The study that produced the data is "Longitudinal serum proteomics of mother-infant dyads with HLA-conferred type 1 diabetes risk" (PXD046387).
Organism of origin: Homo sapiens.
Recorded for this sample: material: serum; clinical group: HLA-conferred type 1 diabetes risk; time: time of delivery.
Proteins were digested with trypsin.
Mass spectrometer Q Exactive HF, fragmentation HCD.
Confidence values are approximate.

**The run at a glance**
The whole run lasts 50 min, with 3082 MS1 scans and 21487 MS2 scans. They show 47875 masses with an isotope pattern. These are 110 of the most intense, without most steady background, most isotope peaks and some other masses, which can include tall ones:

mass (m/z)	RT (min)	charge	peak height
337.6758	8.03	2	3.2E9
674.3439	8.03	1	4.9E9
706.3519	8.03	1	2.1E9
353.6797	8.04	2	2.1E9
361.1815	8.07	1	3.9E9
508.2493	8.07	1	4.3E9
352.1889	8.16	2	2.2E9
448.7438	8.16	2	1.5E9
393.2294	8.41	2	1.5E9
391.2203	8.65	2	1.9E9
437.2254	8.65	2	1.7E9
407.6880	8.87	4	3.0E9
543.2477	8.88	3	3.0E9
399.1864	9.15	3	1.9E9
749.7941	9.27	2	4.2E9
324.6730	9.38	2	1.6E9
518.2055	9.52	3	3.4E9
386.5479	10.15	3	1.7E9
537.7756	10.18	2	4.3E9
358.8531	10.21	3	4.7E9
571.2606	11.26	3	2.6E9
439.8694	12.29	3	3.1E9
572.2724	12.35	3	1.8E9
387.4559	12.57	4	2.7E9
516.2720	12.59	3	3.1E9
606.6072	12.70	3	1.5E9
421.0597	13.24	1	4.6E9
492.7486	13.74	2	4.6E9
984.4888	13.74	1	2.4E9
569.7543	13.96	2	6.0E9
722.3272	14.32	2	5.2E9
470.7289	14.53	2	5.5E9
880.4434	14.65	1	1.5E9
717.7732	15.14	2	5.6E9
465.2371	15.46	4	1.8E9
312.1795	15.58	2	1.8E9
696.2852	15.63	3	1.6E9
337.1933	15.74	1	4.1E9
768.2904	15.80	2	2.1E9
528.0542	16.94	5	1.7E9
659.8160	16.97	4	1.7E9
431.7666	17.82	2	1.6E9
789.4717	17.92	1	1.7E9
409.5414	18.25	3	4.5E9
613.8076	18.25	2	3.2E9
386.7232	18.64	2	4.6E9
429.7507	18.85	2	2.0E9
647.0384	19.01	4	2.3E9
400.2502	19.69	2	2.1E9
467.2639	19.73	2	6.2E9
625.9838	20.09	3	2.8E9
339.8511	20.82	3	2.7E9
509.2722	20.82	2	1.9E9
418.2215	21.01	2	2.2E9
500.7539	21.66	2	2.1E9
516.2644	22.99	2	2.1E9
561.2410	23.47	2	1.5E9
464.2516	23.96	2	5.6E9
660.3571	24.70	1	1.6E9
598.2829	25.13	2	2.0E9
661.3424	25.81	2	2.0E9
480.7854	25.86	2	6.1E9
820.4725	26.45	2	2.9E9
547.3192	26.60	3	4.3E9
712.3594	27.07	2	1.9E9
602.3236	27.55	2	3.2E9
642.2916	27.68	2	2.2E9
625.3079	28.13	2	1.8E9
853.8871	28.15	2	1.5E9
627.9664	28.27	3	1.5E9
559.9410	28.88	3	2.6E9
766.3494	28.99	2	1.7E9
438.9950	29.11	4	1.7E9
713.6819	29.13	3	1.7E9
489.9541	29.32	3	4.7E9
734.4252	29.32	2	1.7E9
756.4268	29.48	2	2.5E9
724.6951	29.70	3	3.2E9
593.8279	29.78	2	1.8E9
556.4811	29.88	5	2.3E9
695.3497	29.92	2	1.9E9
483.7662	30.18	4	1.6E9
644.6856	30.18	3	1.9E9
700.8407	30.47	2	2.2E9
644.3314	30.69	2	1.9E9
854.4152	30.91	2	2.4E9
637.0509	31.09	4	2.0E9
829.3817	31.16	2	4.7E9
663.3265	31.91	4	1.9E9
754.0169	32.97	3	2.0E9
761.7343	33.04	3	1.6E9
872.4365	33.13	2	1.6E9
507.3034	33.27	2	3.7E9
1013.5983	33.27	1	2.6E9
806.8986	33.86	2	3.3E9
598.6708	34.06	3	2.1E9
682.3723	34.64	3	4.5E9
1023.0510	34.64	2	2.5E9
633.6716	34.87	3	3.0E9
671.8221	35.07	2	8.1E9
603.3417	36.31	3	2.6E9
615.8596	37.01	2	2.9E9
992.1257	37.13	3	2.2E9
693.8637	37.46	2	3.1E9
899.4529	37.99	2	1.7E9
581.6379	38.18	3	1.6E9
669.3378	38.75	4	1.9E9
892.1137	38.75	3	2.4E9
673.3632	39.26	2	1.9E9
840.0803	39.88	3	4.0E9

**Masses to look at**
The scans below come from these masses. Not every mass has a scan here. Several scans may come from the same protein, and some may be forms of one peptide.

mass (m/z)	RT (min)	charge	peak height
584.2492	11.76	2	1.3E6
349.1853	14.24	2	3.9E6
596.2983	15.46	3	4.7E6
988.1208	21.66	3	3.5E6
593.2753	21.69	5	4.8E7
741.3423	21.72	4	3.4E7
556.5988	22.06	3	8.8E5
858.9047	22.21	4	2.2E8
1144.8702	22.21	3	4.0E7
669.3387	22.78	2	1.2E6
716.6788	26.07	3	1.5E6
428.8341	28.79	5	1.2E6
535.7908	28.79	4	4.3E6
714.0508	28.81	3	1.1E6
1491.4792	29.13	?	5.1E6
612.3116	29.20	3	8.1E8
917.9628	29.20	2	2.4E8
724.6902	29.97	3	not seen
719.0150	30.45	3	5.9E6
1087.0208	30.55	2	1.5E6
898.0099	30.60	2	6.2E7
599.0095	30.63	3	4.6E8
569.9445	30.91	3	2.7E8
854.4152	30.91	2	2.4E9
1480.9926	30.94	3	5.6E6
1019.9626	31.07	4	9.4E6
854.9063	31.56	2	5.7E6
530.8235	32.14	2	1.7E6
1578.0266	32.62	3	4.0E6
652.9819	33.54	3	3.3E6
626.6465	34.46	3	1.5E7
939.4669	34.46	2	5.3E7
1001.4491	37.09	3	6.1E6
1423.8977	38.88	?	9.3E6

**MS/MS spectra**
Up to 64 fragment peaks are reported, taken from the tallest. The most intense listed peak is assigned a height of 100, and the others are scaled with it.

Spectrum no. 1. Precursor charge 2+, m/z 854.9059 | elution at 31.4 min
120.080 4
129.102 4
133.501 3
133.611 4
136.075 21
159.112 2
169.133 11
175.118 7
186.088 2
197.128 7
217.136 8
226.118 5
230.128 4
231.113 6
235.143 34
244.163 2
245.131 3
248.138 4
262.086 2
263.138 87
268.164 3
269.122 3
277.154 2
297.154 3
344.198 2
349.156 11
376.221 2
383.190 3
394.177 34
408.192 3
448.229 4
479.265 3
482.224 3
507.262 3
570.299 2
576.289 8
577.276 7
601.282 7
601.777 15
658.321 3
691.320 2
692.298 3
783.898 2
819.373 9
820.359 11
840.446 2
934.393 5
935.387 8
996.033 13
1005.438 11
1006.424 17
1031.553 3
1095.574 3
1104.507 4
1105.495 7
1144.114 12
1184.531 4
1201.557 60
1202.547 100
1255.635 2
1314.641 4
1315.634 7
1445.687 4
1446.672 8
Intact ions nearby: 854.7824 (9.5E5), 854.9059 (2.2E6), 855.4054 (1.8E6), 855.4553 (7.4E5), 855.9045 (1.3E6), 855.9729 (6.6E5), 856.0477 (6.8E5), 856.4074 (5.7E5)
Annotated peaks: y10 1202.547 | b2 263.138 | b3 394.177 | a2 235.143 | imm. Y 136.075 | y8 1006.424 | y10^2 601.777 | y6 820.359 | internal-PV-CO 169.133 | y12 1446.672 | y7 935.387 | y4 576.289 | y1 175.118 | y11 1315.634 | y9 1105.495 | internal-PV 197.128 | y3 448.229 | y10-H2O 1184.531 | internal-PVA 268.164 | a4 479.265 | b2-H2O 245.131 | y11^2 658.321 | b4 507.262 | internal-PVAD 383.190 | internal-VML 344.198 | y5 691.320
Rank 1: YVMLPVADQ[+0.9840]DQC[+57.0215]IR
Estimated probability: 0.55
Other contenders: YVMLPVADQDQ[+0.9840]C[+57.0215]IR (confidence 0.40)
Same sequence; the site is what is uncertain.
Protein: Haptoglobin (HP, P00738)

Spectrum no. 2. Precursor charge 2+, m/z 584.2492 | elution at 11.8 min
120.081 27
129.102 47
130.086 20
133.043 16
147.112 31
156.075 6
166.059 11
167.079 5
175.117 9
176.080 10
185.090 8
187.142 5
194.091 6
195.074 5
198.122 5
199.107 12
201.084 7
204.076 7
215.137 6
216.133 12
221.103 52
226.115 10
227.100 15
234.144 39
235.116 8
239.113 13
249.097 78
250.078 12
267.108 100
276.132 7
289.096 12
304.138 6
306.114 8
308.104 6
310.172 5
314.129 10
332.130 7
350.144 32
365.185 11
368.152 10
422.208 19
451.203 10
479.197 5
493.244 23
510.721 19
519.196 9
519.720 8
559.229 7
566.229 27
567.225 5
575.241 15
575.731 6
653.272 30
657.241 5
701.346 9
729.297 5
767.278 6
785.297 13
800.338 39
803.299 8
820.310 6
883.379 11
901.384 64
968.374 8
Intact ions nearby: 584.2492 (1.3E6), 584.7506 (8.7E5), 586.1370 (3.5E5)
Annotated peaks: b2 267.108 | b2-H2O 249.097 | y8 901.384 | y1-H2O 129.102 | y2 234.144 | y7 800.338 | b3-H2O 350.144 | y1 147.112 | y6 653.272 | imm. F 120.081 | y5 493.244 | y1-NH3 130.086 | y4 422.208 | y9-H2O^2 510.721 | imm. C(cam) 133.043 | p-H2O^2 575.241 | a2 239.113 | b7-H2O 785.297 | y2-H2O 216.133 | internal-C[+57.0215]AG 289.096 | y3 365.185 | y8-H2O 883.379 | b3 368.152 | y8^2 451.203 | y9^2 519.720 | b7 803.299 | internal-FC[+57.0215] 308.104 | p-NH3^2 575.731 | b5-H2O 657.241
Rank 1: EHTFC[+57.0215]AGMSK
Estimated probability: 0.99
Protein: Haptoglobin (HP, P00738)

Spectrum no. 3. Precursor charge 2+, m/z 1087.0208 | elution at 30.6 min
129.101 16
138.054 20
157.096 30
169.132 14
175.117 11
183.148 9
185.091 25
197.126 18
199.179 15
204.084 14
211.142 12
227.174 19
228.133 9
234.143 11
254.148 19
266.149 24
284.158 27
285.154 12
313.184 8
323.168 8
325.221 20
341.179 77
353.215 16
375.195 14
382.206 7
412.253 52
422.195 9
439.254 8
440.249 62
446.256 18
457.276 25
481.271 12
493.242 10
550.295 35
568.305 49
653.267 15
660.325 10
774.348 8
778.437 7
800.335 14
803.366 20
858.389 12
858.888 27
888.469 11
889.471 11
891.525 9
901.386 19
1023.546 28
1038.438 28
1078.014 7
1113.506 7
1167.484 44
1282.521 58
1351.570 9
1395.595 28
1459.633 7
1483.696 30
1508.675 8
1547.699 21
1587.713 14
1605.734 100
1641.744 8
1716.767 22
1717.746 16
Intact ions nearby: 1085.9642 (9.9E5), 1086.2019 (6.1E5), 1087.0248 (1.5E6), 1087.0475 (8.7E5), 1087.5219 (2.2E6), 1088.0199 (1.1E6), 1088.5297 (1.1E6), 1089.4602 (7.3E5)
Against scan 2, this peptide measures about 1005.54 Da heavier. Shared peaks include scan 2's y2, y5, y6, y7 and y8.
Annotated peaks: y14 1605.734 | b4 341.179 | b5 440.249 | y11 1282.521 | a5 412.253 | b6 568.305 | y10 1167.484 | b6-H2O 550.295 | a2 157.096 | y9 1038.438 | y12 1395.595 | b3 284.158 | y15-NH3^2 858.888 | b2 185.091 | b3-H2O 266.149 | y15-NH3 1716.767 | y14^2 803.366 | internal-IL 227.174 | y8 901.386 | internal-PVG 254.148 | internal-PV 197.126 | internal-PVGV 353.215 | y1-H2O 129.101 | internal-IL-CO 199.179 | y6 653.267 | y7 800.335 | internal-PV-CO 169.132 | y14-H2O 1587.713 | internal-PVGVQ 481.271 | internal-GVQ 285.154 | internal-PI 211.142 | y15-H2O^2 858.389 | y2 234.143 | y5 493.242 | internal-PI-CO 183.148 | b9 891.525 | internal-VQ 228.133 | b4-H2O 323.168 | a4 313.184 | internal-PILN[+0.9840] 439.254 | y13 1508.675 | p-H2O^2 1078.014 | b8 778.437 | internal-GVQP 382.206
Rank 1: SPVGVQPILN[+0.9840]EHTFC[+57.0215]AGMSK
Estimated probability: 0.99
Protein: Haptoglobin (HP, P00738)

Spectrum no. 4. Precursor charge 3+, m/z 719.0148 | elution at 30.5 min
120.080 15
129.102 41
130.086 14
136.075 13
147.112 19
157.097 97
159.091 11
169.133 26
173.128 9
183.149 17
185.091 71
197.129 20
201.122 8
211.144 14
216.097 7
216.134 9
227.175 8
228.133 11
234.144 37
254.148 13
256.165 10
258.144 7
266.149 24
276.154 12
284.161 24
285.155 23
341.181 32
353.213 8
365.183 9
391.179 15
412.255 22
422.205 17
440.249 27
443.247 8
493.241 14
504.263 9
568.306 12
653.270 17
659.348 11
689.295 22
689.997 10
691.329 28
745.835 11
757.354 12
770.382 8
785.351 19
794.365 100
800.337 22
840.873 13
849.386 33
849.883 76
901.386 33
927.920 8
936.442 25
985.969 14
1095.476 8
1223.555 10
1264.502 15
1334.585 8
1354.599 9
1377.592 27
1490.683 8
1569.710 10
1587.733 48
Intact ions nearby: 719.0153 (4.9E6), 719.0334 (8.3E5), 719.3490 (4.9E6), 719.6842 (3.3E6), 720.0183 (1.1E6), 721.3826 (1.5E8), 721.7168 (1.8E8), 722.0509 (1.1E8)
Compared with scan 3, this peptide measures about 18.00 Da lighter. The peaks in common include that scan's b4, b5, b6, y2, y5, y6, y7 and y8. Moved by the same mass, divided by the ion's charge: scan 3's y11 to 1264.502, y12 to 1377.592, y13 to 1490.683, y14 to 1587.733, y14^2 to 794.365.
Annotated peaks: y14^2 794.365 | a2 157.097 | y15-NH3^2 849.883 | b2 185.091 | y14 1587.733 | y1-H2O 129.102 | y2 234.144 | y8 901.386 | y15-H2O^2 849.386 | b4 341.181 | b5 440.249 | y12 1377.592 | internal-PV-CO 169.133 | y17^2 936.442 | b3 284.161 | b3-H2O 266.149 | internal-GVQ 285.155 | y7 800.337 | a5 412.255 | y12^2 689.295 | internal-PV 197.129 | y1 147.112 | y14-H2O^2 785.351 | y4 422.205 | y6 653.270 | internal-PI-CO 183.149 | imm. F 120.080 | y11 1264.502 | y5 493.241 | y18^2 985.969 | internal-PI 211.144 | y1-NH3 130.086 | internal-PVG 254.148 | b6 568.306 | internal-VQ 228.133 | y13^2 745.835 | y19^3 689.997 | y14-H2O 1569.710 | a3 256.165 | y3 365.183 | y2-H2O 216.134 | y13 1490.683 | internal-IL 227.175 | y17-NH3^2 927.920
Rank 1: SPVGVQPILN[-17.0265]EHTFC[+57.0215]AGMSK
Estimated probability: 0.70
Protein: Haptoglobin (HP, P00738), if the peptide is right

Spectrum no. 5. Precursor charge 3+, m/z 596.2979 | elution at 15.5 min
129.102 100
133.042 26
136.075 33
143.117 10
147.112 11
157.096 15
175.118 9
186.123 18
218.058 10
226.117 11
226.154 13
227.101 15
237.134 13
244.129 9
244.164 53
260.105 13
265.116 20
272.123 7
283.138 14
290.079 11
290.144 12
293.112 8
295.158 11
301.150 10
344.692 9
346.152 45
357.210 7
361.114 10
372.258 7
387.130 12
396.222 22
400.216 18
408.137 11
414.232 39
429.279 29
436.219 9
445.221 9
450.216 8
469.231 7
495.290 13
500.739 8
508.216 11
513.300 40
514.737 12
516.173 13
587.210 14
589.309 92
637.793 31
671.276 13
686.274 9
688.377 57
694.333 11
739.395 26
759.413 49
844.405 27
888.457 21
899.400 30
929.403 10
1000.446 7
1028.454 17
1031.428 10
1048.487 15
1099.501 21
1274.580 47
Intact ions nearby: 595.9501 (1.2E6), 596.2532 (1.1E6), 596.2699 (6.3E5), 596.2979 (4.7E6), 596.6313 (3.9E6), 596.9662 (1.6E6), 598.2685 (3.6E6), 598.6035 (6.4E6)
Annotated peaks: a2 129.102 | y5 589.309 | y6 688.377 | y2 244.164 | y7 759.413 | y11 1274.580 | internal-C[+57.0215]GK 346.152 | b5 513.300 | internal-GDKL 414.232 | y11^2 637.793 | y4 429.279 | y15^2 844.405 | imm. C(cam) 133.042 | b7 739.395 | b10 1099.501 | y8 888.457 | b4 400.216 | internal-GK 186.123 | y9 1048.487 | b2 157.096 | internal-PE 227.101 | internal-PEC[+57.0215]EA 587.210 | b5-H2O 495.290 | internal-PEC[+57.0215]E 516.173 | internal-VC[+57.0215] 260.105 | y2-H2O 226.154 | b9^2 514.737 | internal-PEC[+57.0215] 387.130 | y1 147.112 | y12^2 694.333 | internal-EC[+57.0215] 290.079 | y5^2 295.158 | internal-C[+57.0215]G 218.058 | internal-C[+57.0215]EA 361.114 | internal-GDK 301.150 | y6^2 344.692 | a3 244.129 | internal-PEC[+57.0215]EAV 686.274 | internal-VC[+57.0215]GK 445.221 | y8-NH3^2 436.219 | b8^2 450.216 | b3 272.123 | y3 372.258 | internal-DKL 357.210
Rank 1: VGDKLPEC[+57.0215]EAVC[+57.0215]GKPK
Estimated probability: 0.99
Protein: Haptoglobin (HP, P00738) (or a close relative)

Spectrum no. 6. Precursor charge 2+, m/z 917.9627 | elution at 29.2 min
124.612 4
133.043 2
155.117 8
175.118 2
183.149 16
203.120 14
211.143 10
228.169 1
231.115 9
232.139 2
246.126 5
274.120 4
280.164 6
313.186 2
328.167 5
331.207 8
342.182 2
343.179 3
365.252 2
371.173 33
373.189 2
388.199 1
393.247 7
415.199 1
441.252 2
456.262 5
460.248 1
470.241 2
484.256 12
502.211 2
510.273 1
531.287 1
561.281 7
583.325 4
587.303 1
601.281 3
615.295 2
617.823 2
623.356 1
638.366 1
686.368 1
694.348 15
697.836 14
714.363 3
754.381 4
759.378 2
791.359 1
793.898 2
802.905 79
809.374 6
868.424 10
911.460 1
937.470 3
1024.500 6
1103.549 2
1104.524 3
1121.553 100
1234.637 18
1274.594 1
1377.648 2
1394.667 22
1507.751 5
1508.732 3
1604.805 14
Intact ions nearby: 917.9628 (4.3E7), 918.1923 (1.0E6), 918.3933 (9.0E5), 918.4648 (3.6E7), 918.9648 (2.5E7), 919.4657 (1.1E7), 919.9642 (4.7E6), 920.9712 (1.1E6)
Annotated peaks: y10 1121.553 | y14^2 802.905 | internal-PIC[+57.0215] 371.173 | y12 1394.667 | y11 1234.637 | internal-PI-CO 183.149 | y6 694.348 | y14 1604.805 | y12^2 697.836 | a2 203.120 | internal-PIC[+57.0215]L 484.256 | y15^2 868.424 | internal-PI 211.143 | b2 231.115 | y3 331.207 | y10^2 561.281 | y7 809.374 | y9 1024.500 | internal-IC[+57.0215]-CO 246.126 | y13 1507.751 | b3 328.167 | internal-IC[+57.0215] 274.120 | y13^2 754.381 | b6 714.363 | y10-NH3 1104.524 | y8 937.470 | b5 601.281 | internal-MPI 342.182 | y11^2 617.823 | y2 232.139 | y1 175.118 | y10-H2O 1103.549 | internal-PSK 313.186 | y12-NH3 1377.648 | internal-MPIC[+57.0215] 502.211 | b4 441.252 | imm. C(cam) 133.043 | y4 460.248 | y5 531.287 | a6 686.368 | y7-H2O 791.359
Rank 1: VMPIC[+57.0215]LPSKDYAEVGR
Estimated probability: 0.99
Protein: Haptoglobin (HP, P00738)

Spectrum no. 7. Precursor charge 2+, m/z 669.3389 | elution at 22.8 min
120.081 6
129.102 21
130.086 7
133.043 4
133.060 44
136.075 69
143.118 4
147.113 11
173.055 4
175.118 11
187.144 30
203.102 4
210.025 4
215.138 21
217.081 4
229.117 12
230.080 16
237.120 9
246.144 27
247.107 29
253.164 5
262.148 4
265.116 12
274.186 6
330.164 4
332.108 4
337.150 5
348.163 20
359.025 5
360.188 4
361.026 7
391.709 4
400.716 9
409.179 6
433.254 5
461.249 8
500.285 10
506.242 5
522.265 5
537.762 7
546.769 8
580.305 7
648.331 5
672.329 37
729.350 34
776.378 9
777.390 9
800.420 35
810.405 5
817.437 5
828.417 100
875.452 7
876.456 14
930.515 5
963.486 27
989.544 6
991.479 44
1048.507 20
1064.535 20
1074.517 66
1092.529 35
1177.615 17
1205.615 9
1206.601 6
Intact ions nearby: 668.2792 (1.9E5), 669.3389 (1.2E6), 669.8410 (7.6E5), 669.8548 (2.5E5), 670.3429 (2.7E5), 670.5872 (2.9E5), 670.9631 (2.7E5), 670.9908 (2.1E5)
Annotated peaks: b8 828.417 | imm. Y 136.075 | b10-H2O 1074.517 | b9 991.479 | y1 133.060 | b6 672.329 | b10 1092.529 | a8 800.420 | b7 729.350 | internal-TL-CO 187.144 | internal-YT-H2O 247.107 | y2 246.144 | a9 963.486 | internal-TL 215.138 | a10 1064.535 | a11 1177.615 | internal-YT 265.116 | y2-NH3 229.117 | b4 500.285 | internal-YT-CO 237.120 | b11 1205.615 | b10^2 546.769 | b10-H2O^2 537.762 | b2-NH3 253.164 | y6-H2O 648.331 | b8-H2O 810.405 | internal-GD 173.055 | y3-NH3 330.164
Rank 1: LRTEGDGVYTLN
Estimated probability: 0.99
Protein: Haptoglobin (HP, P00738) (or a close relative)

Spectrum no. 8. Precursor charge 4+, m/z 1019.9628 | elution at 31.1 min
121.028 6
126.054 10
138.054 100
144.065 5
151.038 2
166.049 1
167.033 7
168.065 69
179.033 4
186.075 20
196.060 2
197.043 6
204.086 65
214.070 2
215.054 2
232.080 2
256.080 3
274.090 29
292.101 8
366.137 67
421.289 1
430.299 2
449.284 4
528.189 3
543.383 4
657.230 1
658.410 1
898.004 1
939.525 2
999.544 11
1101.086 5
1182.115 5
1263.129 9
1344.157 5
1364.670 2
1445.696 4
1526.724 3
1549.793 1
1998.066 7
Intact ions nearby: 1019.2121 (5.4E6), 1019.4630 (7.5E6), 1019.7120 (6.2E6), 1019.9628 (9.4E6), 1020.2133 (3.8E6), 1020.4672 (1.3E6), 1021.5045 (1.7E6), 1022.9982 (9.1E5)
Annotated peaks: HexNAc fragment oxonium 138.054 | HexNAc-2H2O oxonium 168.065 | HexHexNAc oxonium 366.137 | HexNAc oxonium 204.086 | HexNAc-H2O oxonium 186.075 | Y1^2 999.544 | Y4^2 1263.129 | Y1 1998.066 | Y5^2 1344.157 | HexNAc fragment oxonium 144.065 | Y3^2 1182.115 | Y2^2 1101.086 | y5 543.383 | b4 449.284 | Hex2HexNAc oxonium 528.189 | y4 430.299 | a4 421.289 | y6 658.410 | Y0^2 898.004
Rank 1: VVLHPNYSQVDIGLIK with an N-glycan of about 2280 Da, composition not settled, taking the precursor as the M+2 isotope peak
Estimated probability: 0.90
Protein: Haptoglobin (HP, P00738)

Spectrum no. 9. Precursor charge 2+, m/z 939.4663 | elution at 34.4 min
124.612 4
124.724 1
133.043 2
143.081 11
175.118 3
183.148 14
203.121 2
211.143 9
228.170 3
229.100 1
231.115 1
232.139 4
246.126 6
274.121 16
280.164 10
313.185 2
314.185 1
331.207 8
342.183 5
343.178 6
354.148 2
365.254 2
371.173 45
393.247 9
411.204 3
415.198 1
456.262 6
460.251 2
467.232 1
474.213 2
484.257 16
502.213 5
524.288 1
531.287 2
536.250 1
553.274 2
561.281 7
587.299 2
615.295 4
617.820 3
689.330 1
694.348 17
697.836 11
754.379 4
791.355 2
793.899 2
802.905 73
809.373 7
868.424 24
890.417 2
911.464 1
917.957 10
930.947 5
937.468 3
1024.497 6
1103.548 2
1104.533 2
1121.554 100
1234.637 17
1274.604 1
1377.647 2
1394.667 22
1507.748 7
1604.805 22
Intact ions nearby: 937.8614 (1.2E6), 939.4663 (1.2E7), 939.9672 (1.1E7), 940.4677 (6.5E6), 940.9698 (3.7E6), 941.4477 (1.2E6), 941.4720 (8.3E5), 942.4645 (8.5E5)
Compared with scan 6, the neutral mass is about 43.01 Da heavier. Shared peaks include scan 6's y11^2, y12, y12^2, y13, y13^2, y14, y14^2 and y15^2. Shifted by that mass: scan 6's b2 to 274.121, b3 to 371.173, b4 to 484.257.
Annotated peaks: y10 1121.554 | y14^2 802.905 | b3 371.173 | y15^2 868.424 | y14 1604.805 | y12 1394.667 | y6 694.348 | y11 1234.637 | b4 484.257 | b2 274.121 | internal-PI-CO 183.148 | y12^2 697.836 | b1 143.081 | internal-PI 211.143 | y3 331.207 | y10^2 561.281 | y7 809.373 | y13 1507.748 | a3 343.178 | a4 456.262 | y9 1024.497 | a2 246.126 | internal-MPIC[+57.0215] 502.213 | p-NH3^2 930.947 | internal-MPI 342.183 | y2 232.139 | y13^2 754.379 | y11^2 617.820 | y1 175.118 | y8 937.468 | y10-NH3 1104.533 | internal-PSK 313.185 | y4 460.251 | y14-H2O^2 793.899 | y12-NH3 1377.647 | y10-H2O 1103.548 | y5 531.287 | imm. C(cam) 133.043 | y3-NH3 314.185 | internal-MP 229.100 | y12-NH3^2 689.330
Rank 1: [+43.0058]-VMPIC[+57.0215]LPSKDYAEVGR
Estimated probability: 0.90
Protein: Haptoglobin (HP, P00738)

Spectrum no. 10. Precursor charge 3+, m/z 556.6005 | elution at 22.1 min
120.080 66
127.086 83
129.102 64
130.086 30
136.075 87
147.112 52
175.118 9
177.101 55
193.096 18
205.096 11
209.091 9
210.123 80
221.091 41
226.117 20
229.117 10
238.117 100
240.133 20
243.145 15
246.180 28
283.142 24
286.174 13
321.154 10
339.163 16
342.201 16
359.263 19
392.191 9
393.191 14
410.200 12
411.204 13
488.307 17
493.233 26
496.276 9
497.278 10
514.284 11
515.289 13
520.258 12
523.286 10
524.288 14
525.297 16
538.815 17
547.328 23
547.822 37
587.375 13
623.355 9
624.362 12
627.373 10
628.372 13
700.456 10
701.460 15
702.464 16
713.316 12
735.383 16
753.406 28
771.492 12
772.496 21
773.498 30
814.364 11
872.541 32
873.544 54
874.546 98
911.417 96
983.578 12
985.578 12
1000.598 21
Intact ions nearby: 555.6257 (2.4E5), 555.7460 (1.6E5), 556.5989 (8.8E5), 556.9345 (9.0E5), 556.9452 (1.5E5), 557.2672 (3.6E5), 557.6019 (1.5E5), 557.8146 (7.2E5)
Annotated peaks: y5-H2O^2 238.117 | y9 911.417 | imm. Y 136.075 | imm. F 120.080 | a2 177.101 | y5 493.233 | y7 713.316 | y10^2 520.258 | b2 205.096 | y8 814.364 | y1 175.118
Rank 1: GFYFNKPTGYGSSSR
Estimated probability: 0.99
Protein: Insulin-like growth factor 1 (IGF1, P05019)

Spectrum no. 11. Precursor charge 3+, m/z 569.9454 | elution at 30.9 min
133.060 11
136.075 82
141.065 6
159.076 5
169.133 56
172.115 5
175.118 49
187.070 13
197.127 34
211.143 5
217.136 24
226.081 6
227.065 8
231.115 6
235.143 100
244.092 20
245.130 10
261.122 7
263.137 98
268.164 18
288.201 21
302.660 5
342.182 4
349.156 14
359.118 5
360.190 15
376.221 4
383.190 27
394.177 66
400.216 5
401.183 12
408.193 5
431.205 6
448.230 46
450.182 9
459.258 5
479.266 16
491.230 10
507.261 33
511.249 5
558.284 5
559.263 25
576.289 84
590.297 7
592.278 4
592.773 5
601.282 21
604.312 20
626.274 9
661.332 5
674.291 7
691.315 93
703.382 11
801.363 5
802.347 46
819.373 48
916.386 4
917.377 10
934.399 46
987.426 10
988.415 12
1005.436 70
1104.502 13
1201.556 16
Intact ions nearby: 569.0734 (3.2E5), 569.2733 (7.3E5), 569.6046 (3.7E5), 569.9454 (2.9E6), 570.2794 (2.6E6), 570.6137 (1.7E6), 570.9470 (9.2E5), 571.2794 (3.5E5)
Annotated peaks: a2 235.143 | b2 263.137 | y5 691.315 | y4 576.289 | imm. Y 136.075 | y8 1005.436 | b3 394.177 | internal-PV-CO 169.133 | y1 175.118 | y6 819.373 | y6-NH3 802.347 | y3 448.230 | y7 934.399 | internal-PV 197.127 | b4 507.261 | internal-PVAD 383.190 | y4-NH3 559.263 | y10^2 601.282 | y2 288.201 | b5 604.312 | internal-DQ 244.092 | internal-PVA 268.164 | a4 479.266 | y10 1201.556 | internal-AD 187.070 | y9 1104.502 | y8-NH3 988.415 | y6-H2O^2 401.183 | b6 703.382 | y8-H2O 987.426 | b2-H2O 245.130 | y7-NH3 917.377 | internal-PVADQD 626.274 | y5-NH3 674.291 | internal-VM 231.115 | y3-NH3 431.205 | internal-LP 211.143 | y10-NH3^2 592.773 | internal-PVADQ 511.249 | internal-AD-CO 159.076 | y6-H2O 801.363 | internal-DQD 359.118 | y10-H2O^2 592.278 | internal-MLP 342.182 | y7-H2O 916.386
Rank 1: YVMLPVADQDQC[+57.0215]IR
Estimated probability: 0.99
Protein: Haptoglobin (HP, P00738)

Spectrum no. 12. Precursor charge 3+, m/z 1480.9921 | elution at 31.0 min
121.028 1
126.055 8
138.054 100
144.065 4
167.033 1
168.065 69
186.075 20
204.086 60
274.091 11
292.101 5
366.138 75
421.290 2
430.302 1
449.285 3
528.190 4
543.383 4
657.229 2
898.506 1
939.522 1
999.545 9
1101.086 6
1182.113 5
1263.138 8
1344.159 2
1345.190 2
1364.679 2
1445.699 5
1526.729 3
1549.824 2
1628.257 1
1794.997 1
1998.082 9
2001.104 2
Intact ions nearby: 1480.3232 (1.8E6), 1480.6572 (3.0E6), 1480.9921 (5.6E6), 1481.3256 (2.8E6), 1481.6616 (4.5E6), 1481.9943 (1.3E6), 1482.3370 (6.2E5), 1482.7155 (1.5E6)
Annotated peaks: HexNAc fragment oxonium 138.054 | HexHexNAc oxonium 366.138 | HexNAc-2H2O oxonium 168.065 | HexNAc oxonium 204.086 | HexNAc-H2O oxonium 186.075 | NeuAc-H2O oxonium 274.091 | Y1^2 999.545 | Y1 1998.082 | Y4^2 1263.138 | Y2^2 1101.086 | NeuAc oxonium 292.101 | Y3^2 1182.113 | HexNAc fragment oxonium 144.065 | y5 543.383 | Hex2HexNAc oxonium 528.190 | b4 449.285 | HexHexNAcNeuAc oxonium 657.229 | Y5^2 1344.159 | a4 421.290 | Y0 1794.997 | y4 430.302
Rank 1: VVLHPN[+2643.9414]YSQVDIGLIK selected as M+2
Estimated probability: 0.90
Protein: Haptoglobin (HP, P00738)

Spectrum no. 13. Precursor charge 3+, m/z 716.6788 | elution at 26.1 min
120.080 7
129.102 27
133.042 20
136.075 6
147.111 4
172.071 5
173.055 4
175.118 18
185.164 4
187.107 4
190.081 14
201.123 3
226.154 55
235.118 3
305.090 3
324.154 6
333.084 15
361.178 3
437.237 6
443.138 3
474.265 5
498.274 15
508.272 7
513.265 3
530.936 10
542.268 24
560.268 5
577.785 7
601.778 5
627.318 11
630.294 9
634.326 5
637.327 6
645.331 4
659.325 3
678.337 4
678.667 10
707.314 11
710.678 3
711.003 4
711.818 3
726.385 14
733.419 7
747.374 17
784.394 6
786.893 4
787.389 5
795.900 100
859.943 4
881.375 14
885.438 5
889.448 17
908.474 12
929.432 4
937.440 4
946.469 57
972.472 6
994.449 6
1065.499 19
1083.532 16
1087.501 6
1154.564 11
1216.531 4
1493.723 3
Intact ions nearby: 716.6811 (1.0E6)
Annotated peaks: y14^2 795.900 | y8 946.469 | internal-PK 226.154 | y9^2 542.268 | imm. C(cam) 133.042 | b10 1065.499 | y1 175.118 | y7 889.448 | y13^2 747.374 | y9 1083.532 | y4 498.274 | b3 333.084 | b8 881.375 | y6 726.385 | y16^2 908.474 | y10 1154.564 | y5 627.318 | b12^2 630.294 | internal-PPEIA 508.272 | y10^2 577.785 | internal-PPEI 437.237 | internal-PPE 324.154 | imm. Y 136.075 | b11^2 601.778 | y11^2 634.326 | y14-NH3^2 787.389 | b2 173.055 | y15^2 859.943 | y14-H2O^2 786.893 | internal-PPEIAH 645.331 | p-NH3^3 711.003 | y18^3 678.337 | internal-SV 187.107 | y17^3 659.325 | a3 305.090 | p-H2O^3 710.678 | b13^2 711.818
Rank 1: DGC[+57.0215]PKPPEIAHGYVEHSVR
Estimated probability: 0.99
Protein: Haptoglobin (HP, P00738)

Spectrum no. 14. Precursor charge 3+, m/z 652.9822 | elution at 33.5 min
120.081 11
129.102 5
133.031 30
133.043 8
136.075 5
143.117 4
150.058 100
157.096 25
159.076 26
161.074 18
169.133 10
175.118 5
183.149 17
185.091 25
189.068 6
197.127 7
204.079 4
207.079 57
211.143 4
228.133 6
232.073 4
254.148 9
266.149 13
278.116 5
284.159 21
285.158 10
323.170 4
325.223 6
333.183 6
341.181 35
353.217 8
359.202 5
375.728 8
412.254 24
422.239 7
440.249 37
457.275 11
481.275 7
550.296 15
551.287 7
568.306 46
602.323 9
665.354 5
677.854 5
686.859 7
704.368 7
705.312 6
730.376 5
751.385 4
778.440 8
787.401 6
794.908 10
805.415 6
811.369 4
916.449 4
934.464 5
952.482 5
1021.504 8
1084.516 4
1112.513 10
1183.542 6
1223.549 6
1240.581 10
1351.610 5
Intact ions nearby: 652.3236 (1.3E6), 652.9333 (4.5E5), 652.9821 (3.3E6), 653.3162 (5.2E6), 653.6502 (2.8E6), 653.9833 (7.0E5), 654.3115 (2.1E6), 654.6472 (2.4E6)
Compared with scan 3, the neutral mass is about 216.10 Da lighter. Recurring here: scan 3's b2, b3, b4, b5, b6 and b8.
Annotated peaks: y1 150.058 | y2 207.079 | b6 568.306 | b5 440.249 | b4 341.181 | b2 185.091 | a2 157.096 | a5 412.254 | b3 284.159 | internal-PI-CO 183.149 | b6-H2O 550.296 | b3-H2O 266.149 | imm. F 120.081 | internal-PV-CO 169.133 | internal-PVG 254.148 | imm. C(cam) 133.043 | b8 778.440 | internal-PVGV 353.217 | internal-PV 197.127 | b5-H2O 422.239 | b13^2 686.859 | internal-PVGVQ 481.275 | internal-PILNEH 704.368 | y2-H2O 189.068 | internal-VQ 228.133 | b13-H2O^2 677.854 | y3 278.116 | b7 665.354 | b4-H2O 323.170 | internal-C[+57.0215]A-CO 204.079 | b14-H2O^2 751.385 | internal-C[+57.0215]A 232.073 | internal-PI 211.143
Rank 1: SPVGVQPILNEHTFC[+57.0215]AGM
Estimated probability: 0.99
Protein: Haptoglobin (HP, P00738)

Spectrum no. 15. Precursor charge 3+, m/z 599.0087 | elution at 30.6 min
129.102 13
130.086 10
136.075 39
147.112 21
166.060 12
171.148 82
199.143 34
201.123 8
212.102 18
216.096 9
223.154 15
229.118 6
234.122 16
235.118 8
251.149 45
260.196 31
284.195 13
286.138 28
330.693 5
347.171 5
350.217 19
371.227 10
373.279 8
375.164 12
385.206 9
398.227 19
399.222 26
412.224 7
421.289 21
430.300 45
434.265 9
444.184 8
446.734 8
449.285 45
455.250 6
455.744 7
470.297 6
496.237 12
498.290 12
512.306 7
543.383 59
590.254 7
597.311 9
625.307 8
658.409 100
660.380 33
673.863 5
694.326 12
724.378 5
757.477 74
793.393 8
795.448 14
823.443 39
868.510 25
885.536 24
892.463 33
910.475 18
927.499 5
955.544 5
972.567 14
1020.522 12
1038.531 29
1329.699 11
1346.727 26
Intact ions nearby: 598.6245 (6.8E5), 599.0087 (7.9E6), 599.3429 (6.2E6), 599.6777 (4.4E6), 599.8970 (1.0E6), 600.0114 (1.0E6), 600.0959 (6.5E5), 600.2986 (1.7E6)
Annotated peaks: y6 658.409 | a2 171.148 | y7 757.477 | y5 543.383 | y4 430.300 | b4 449.285 | internal-LH 251.149 | imm. Y 136.075 | b7 823.443 | b2 199.143 | b6 660.380 | b8-H2O 892.463 | y2 260.196 | b9 1038.531 | internal-DIG 286.138 | internal-DIGL 399.222 | y12 1346.727 | y8-NH3 868.510 | y8 885.536 | y1 147.112 | a4 421.289 | internal-VLH 350.217 | b8 910.475 | internal-PN 212.102 | internal-LH-CO 223.154 | a7 795.448 | y9 972.567 | internal-IGL 284.195 | y1-H2O 129.102 | internal-PNY 375.164 | b9-H2O 1020.522 | y12-NH3 1329.699 | y1-NH3 130.086 | internal-VDIG 385.206 | internal-SQ 216.096 | y8-H2O^2 434.265 | b8-H2O^2 446.734 | internal-DI-CO 201.123 | internal-HP 235.118 | y3 373.279 | internal-PNYSQ 590.254 | b8^2 455.744 | b7^2 412.224 | internal-DI 229.118 | b6^2 330.693 | y9-NH3 955.544 | y12^2 673.863
Rank 1: VVLHPNYSQVDIGLIK
Estimated probability: 0.99
Protein: Haptoglobin (HP, P00738)

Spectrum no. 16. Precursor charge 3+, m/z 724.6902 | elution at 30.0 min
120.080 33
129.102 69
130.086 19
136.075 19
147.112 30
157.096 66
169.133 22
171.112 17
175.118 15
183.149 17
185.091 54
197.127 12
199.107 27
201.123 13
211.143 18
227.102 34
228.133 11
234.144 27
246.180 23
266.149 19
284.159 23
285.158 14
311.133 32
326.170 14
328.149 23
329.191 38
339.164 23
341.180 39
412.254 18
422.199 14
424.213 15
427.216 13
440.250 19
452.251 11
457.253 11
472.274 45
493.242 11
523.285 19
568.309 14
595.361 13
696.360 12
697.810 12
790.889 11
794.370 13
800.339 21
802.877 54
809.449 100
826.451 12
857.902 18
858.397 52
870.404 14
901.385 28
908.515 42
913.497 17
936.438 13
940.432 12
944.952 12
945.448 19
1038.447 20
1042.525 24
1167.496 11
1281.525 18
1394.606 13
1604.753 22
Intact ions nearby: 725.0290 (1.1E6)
Compared with scan 3, this peptide measures about 0.98 Da lighter. Recurring here: that scan's b5, b6, y2, y5, y7, y8, y9 and y10. Shifted by that mass, divided by the ion's charge: scan 3's y11 to 1281.525, y12 to 1394.606, y14 to 1604.753, y14^2 to 802.877.
Annotated peaks: y1-H2O 129.102 | a2 157.096 | b2 185.091 | y14^2 802.877 | y15-NH3^2 858.397 | b4 341.180 | imm. F 120.080 | y1 147.112 | y8 901.385 | y2 234.144 | b3 284.159 | y14 1604.753 | internal-PV-CO 169.133 | y7 800.339 | y9 1038.447 | b5 440.250 | y17^2 13C 945.448 | y1-NH3 130.086 | b3-H2O 266.149 | y11 1281.525 | internal-PI 211.143 | y15-H2O^2 857.902 | a5 412.254 | internal-PI-CO 183.149 | b6 568.309 | y17-NH3^2 936.438 | y14-NH3^2 794.370 | y12 1394.606 | y17^2 944.952 | y12^2 697.810 | internal-PV 197.127 | y5 493.242 | y10 1167.496 | internal-VQ 228.133
Rank 1: SPVGVQPILNEHTFC[+57.0215]AGMSK
Estimated probability: 0.99
Protein: Haptoglobin (HP, P00738)

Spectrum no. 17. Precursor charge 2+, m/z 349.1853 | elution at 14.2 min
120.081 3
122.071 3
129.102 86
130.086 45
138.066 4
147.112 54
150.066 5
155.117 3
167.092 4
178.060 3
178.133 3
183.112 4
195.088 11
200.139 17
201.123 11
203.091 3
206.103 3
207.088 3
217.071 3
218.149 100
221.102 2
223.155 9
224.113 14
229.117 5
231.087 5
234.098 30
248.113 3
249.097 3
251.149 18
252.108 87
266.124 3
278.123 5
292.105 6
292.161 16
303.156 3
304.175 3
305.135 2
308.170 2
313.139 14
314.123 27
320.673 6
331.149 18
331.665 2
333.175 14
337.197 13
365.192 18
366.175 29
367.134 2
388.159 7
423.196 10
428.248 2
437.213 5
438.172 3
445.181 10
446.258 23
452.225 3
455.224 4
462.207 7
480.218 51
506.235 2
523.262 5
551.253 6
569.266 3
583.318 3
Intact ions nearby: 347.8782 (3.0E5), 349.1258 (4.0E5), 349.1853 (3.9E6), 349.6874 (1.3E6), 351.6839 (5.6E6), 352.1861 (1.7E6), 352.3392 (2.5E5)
Annotated peaks: y2 218.149 | b3 252.108 | y1-H2O 129.102 | y1 147.112 | b5 480.218 | y1-NH3 130.086 | b3-H2O 234.098 | internal-HLD 366.175 | y4 446.258 | internal-HL 251.149 | b4 365.192 | y2-H2O 200.139 | y5^2 292.161 | a3 224.113 | y3 333.175 | a4 337.197 | internal-GH 195.088 | y2-NH3 201.123 | internal-GHLD 423.196 | internal-HL-CO 223.155 | b5-H2O 462.207 | b6 551.253 | y6^2 320.673 | a6 523.262 | internal-HLDA 437.213 | internal-LD 229.117 | internal-GH-CO 167.092 | y5 583.318 | a5 452.225 | internal-GHL 308.170 | y4-H2O 428.248
Rank 1: GGHLDAK
Estimated probability: 0.99
Protein: Haptoglobin (HP, P00738) (or a close relative)

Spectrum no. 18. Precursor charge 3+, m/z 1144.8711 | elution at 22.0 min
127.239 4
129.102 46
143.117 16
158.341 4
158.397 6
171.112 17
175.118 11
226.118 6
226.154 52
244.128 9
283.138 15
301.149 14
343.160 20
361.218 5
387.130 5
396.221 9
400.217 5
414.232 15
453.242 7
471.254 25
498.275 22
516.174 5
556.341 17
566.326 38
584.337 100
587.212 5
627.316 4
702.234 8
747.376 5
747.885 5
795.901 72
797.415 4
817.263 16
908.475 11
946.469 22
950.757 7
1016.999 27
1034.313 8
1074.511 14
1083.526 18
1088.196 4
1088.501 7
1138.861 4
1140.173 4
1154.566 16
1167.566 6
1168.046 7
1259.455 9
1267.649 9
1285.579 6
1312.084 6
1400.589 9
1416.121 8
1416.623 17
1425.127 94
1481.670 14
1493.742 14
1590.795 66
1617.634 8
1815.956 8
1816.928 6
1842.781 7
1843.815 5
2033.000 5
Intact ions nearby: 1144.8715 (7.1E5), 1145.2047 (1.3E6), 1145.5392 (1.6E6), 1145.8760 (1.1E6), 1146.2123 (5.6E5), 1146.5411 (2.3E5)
Relative to scan 13, this peptide measures about 1284.58 Da heavier. The peaks in common include scan 13's y4, y5, y8, y9, y10, y13^2, y14^2 and y16^2. Shifted by that mass: that scan's b3 to 1617.634 (b15 here).
Annotated peaks: b6 584.337 | y25^2 1425.127 | y14^2 795.901 | y14 1590.795 | internal-PK 226.154 | b6-H2O 566.326 | y18^2 1016.999 | b5 471.254 | y4 498.275 | y8 946.469 | b4 343.160 | y9 1083.526 | y25-NH3^2 1416.623 | b2 171.112 | a6 556.341 | y10 1154.566 | a2 143.117 | internal-GDKL 414.232 | y26^2 1481.670 | internal-GDK 301.149 | y13 1493.742 | y19^2 1074.511 | y16^2 908.475 | y1 175.118 | internal-DK 244.128 | y11 1267.649 | b13 1400.589 | b15 1617.634 | y16 1815.956 | internal-PEC[+57.0215]EAD 702.234 | y25-H2O^2 1416.121 | b5-H2O 453.242 | b17 1842.781 | b12 1285.579 | y23^2 1312.084 | y18 2033.000 | internal-PEC[+57.0215]E 516.174 | y3 361.218 | internal-VGDK 400.217 | internal-PEC[+57.0215]EA 587.212 | y13^2 747.376 | internal-PEC[+57.0215] 387.130 | p-H2O^3 1138.861 | y5 627.316
Rank 1: AVGDKLPEC[+57.0215]EADDGC[+57.0215]PKPPEIAHGYVEHSVR
Estimated probability: 0.99
Protein: Haptoglobin (HP, P00738)

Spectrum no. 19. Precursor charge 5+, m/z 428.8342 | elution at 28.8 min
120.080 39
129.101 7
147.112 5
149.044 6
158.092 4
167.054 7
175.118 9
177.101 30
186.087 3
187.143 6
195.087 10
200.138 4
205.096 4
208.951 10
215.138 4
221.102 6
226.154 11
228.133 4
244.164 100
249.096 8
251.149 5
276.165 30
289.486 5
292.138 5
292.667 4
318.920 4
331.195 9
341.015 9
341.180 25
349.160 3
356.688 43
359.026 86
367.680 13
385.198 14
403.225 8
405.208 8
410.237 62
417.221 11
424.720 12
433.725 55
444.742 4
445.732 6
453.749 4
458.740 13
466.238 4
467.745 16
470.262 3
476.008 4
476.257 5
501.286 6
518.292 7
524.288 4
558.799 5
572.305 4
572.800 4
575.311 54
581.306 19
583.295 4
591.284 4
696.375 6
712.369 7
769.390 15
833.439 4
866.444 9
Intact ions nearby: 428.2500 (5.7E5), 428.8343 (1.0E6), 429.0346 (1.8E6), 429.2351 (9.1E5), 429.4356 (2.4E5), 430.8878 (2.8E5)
Annotated peaks: y8^2 433.725 | y5 575.311 | y6^2 356.688 | imm. F 120.080 | a2 177.101 | y2 276.165 | b10^2 581.306 | b8^2 467.745 | y7 769.390 | y7^2 385.198 | b8-H2O^2 458.740 | y8-H2O^2 424.720 | b7^2 417.221 | internal-GH 195.087 | y8 866.444 | y1 175.118 | y3 405.208 | y6 712.369 | y4 518.292 | b6 696.375 | internal-TL-CO 187.143 | internal-PGH 292.138 | internal-HL 251.149 | y8^3 289.486 | b2 205.096 | internal-HTLN 466.238 | b7 833.439 | internal-LN-CO 200.138 | b9^2 524.288 | b5 583.295 | b10-NH3^2 572.800 | internal-PGHGLE 591.284 | internal-LN 228.133 | b10-H2O^2 572.305 | internal-TL 215.138 | y1-NH3 158.092 | internal-PGHG 349.160
Rank 1: GFQHLLHTLNLPGHGLETR
Estimated probability: 0.99
Protein: Kallistatin (SERPINA4, P29622)

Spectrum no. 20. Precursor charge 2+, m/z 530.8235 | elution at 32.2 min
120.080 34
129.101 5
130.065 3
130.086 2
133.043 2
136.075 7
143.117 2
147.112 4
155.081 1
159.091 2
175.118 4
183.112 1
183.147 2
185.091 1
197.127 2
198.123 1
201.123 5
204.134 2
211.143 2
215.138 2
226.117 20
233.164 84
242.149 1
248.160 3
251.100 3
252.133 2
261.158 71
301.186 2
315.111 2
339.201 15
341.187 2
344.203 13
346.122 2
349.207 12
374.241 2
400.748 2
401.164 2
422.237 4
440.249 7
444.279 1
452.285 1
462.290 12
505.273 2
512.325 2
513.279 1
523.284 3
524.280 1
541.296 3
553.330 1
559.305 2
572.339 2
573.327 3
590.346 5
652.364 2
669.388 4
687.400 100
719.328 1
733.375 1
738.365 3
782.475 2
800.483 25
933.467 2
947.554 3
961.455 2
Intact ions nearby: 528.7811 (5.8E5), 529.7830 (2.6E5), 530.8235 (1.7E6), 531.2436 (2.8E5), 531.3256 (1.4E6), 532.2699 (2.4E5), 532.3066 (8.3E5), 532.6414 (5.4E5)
Annotated peaks: y6 687.400 | a2 233.164 | b2 261.158 | imm. F 120.080 | y7 800.483 | internal-PQ 226.117 | internal-IPQ 339.201 | y6^2 344.203 | y3 349.207 | y4 462.290 | internal-PQIT 440.249 | y5 590.346 | y1-H2O 129.101 | y6-H2O 669.388 | y1 147.112 | y8 947.554 | y2 248.160 | internal-PQITT 541.296 | y7^2 400.748 | internal-IT 215.138 | y1-NH3 130.086 | internal-IP-CO 183.147 | internal-IP 211.143 | y7-H2O 782.475 | y5-H2O 572.339 | internal-IT-H2O 197.127 | b3 374.241 | internal-IPQI 452.285 | internal-PQ-CO 198.123 | y4-H2O 444.279 | internal-QI 242.149
Rank 1: LFIPQITTK
Estimated probability: 0.99
Protein: Pregnancy-specific beta-1-glycoprotein 3 (PSG3, Q16557) (or a close relative)

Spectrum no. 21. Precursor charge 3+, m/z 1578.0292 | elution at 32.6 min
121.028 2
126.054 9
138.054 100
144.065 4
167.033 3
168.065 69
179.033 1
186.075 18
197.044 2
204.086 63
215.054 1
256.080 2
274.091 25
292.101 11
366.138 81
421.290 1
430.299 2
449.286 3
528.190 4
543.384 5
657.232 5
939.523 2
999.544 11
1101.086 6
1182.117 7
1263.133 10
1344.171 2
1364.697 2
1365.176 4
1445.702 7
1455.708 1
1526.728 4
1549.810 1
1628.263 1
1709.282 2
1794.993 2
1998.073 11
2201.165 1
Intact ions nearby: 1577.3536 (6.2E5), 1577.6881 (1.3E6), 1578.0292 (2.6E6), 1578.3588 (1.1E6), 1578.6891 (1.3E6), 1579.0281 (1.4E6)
Annotated peaks: HexNAc fragment oxonium 138.054 | HexHexNAc oxonium 366.138 | HexNAc-2H2O oxonium 168.065 | HexNAc oxonium 204.086 | NeuAc-H2O oxonium 274.091 | HexNAc-H2O oxonium 186.075 | Y1 1998.073 | NeuAc oxonium 292.101 | Y1^2 999.544 | Y4^2 1263.133 | Y3^2 1182.117 | Y2^2 1101.086 | y5 543.384 | HexHexNAcNeuAc oxonium 657.232 | HexNAc fragment oxonium 144.065 | Hex2HexNAc oxonium 528.190 | b4 449.286 | Y5^2 1344.171 | y4 430.299 | Y0 1794.993 | Y2 2201.165 | a4 421.290
Rank 1: VVLHPN[+2935.0368]YSQVDIGLIK selected as M+2
Estimated probability: 0.90
Protein: Haptoglobin (HP, P00738)

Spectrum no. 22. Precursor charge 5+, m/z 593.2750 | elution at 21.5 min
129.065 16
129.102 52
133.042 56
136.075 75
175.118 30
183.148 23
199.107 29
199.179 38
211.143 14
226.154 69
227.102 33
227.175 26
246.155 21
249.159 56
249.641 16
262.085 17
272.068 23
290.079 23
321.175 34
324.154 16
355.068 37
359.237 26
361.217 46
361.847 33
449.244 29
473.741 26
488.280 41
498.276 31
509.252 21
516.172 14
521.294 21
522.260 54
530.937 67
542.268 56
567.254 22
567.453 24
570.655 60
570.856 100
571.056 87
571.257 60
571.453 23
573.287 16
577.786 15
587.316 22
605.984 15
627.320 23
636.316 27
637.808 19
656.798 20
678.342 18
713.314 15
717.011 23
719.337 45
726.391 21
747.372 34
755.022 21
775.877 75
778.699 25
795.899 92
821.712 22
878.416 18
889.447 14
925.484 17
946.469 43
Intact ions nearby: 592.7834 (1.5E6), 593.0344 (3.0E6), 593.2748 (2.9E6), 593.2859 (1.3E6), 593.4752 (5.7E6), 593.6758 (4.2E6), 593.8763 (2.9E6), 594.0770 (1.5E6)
Against scan 18, this peptide measures about 470.25 Da lighter. The peaks in common include that scan's y1, y3, y4, y5, y8, y13^2 and y14^2.
Annotated peaks: y25^5 13C 570.856 | y14^2 795.899 | y25^5 13C2 571.056 | imm. Y 136.075 | y14^3 530.937 | y25^5 570.655 | y25^5 13C3 571.257 | imm. C(cam) 133.042 | y9^2 542.268 | y3 361.217 | y8 946.469 | y13^2 747.372 | y9^3 361.847 | y4 498.276 | y1 175.118 | y8^2 473.741 | y21^3 778.699 | a2 183.148 | y5 627.320 | y22^3 821.712 | y20^3 755.022 | y6 726.391 | y18^3 678.342 | y4^2 249.641 | internal-PPE 324.154 | y10^2 577.786 | y16^3 605.984 | internal-PEC[+57.0215]E 516.172 | y7 889.447 | b2 211.143
Rank 1: LPEC[+57.0215]EADDGC[+57.0215]PKPPEIAHGYVEHSVR
Estimated probability: 0.99
Protein: Haptoglobin (HP, P00738)

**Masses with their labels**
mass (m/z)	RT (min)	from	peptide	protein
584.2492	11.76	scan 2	EHTFC[+57.0215]AGMSK	HP
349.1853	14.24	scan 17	GGHLDAK	HP (or a close relative)
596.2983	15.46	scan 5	VGDKLPEC[+57.0215]EAVC[+57.0215]GKPK	HP (or a close relative)
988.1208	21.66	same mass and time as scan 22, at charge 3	LPEC[+57.0215]EADDGC[+57.0215]PKPPEIAHGYVEHSVR	HP
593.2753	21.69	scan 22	LPEC[+57.0215]EADDGC[+57.0215]PKPPEIAHGYVEHSVR	HP
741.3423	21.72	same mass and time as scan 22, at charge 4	LPEC[+57.0215]EADDGC[+57.0215]PKPPEIAHGYVEHSVR	HP
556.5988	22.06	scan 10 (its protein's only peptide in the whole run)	GFYFNKPTGYGSSSR	IGF1 (rests on one peptide)
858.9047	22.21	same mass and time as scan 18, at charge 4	AVGDKLPEC[+57.0215]EADDGC[+57.0215]PKPPEIAHGYVEHSVR	HP
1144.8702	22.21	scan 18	AVGDKLPEC[+57.0215]EADDGC[+57.0215]PKPPEIAHGYVEHSVR	HP
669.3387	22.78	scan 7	LRTEGDGVYTLN	HP (or a close relative)
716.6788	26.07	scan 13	DGC[+57.0215]PKPPEIAHGYVEHSVR	HP
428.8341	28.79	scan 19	GFQHLLHTLNLPGHGLETR	SERPINA4
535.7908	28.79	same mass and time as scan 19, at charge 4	GFQHLLHTLNLPGHGLETR	SERPINA4
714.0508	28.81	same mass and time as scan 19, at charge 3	GFQHLLHTLNLPGHGLETR	SERPINA4
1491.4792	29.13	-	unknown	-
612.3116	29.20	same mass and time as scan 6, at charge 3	VMPIC[+57.0215]LPSKDYAEVGR	HP
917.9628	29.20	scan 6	VMPIC[+57.0215]LPSKDYAEVGR	HP
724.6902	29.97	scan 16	SPVGVQPILNEHTFC[+57.0215]AGMSK	HP
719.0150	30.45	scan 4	SPVGVQPILN[-17.0265]EHTFC[+57.0215]AGMSK (uncertain)	HP, if the peptide is right
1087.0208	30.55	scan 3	SPVGVQPILN[+0.9840]EHTFC[+57.0215]AGMSK	HP
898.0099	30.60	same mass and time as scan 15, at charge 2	VVLHPNYSQVDIGLIK	HP
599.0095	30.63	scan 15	VVLHPNYSQVDIGLIK	HP
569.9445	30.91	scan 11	YVMLPVADQDQC[+57.0215]IR	HP
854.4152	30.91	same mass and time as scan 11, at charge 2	YVMLPVADQDQC[+57.0215]IR	HP
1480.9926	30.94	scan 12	VVLHPN[+2643.9414]YSQVDIGLIK selected as M+2	HP
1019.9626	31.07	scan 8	VVLHPNYSQVDIGLIK carrying about 2280 Da of N-glycan of unsettled composition, taking the precursor as the M+2 isotope peak	HP
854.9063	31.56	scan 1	YVMLPVADQ[+0.9840]DQC[+57.0215]IR (site uncertain)	HP
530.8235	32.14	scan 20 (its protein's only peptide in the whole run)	LFIPQITTK	PSG3 (or a close relative) (rests on one peptide)
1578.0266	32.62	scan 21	VVLHPN[+2935.0368]YSQVDIGLIK selected as M+2	HP
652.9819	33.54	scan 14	SPVGVQPILNEHTFC[+57.0215]AGM	HP
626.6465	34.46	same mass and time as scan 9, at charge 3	[+43.0058]-VMPIC[+57.0215]LPSKDYAEVGR	HP
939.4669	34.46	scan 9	[+43.0058]-VMPIC[+57.0215]LPSKDYAEVGR	HP
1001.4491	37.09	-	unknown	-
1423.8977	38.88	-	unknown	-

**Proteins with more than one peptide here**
- Scans 1, 2, 3, 5, 6, 7, 8, 9, 11, 12, 13, 14, 15, 16, 17, 18, 21 and 22: 12 peptides of Haptoglobin (HP, P00738). These scans cover residues 31-49, 58-69, 78-108, 138-153, 164-170, 236-251, 262-277, 298-311 and 326-345 of its 406 residues. 3 of the peptides could also come from a close relative. Scan 4 may belong here too.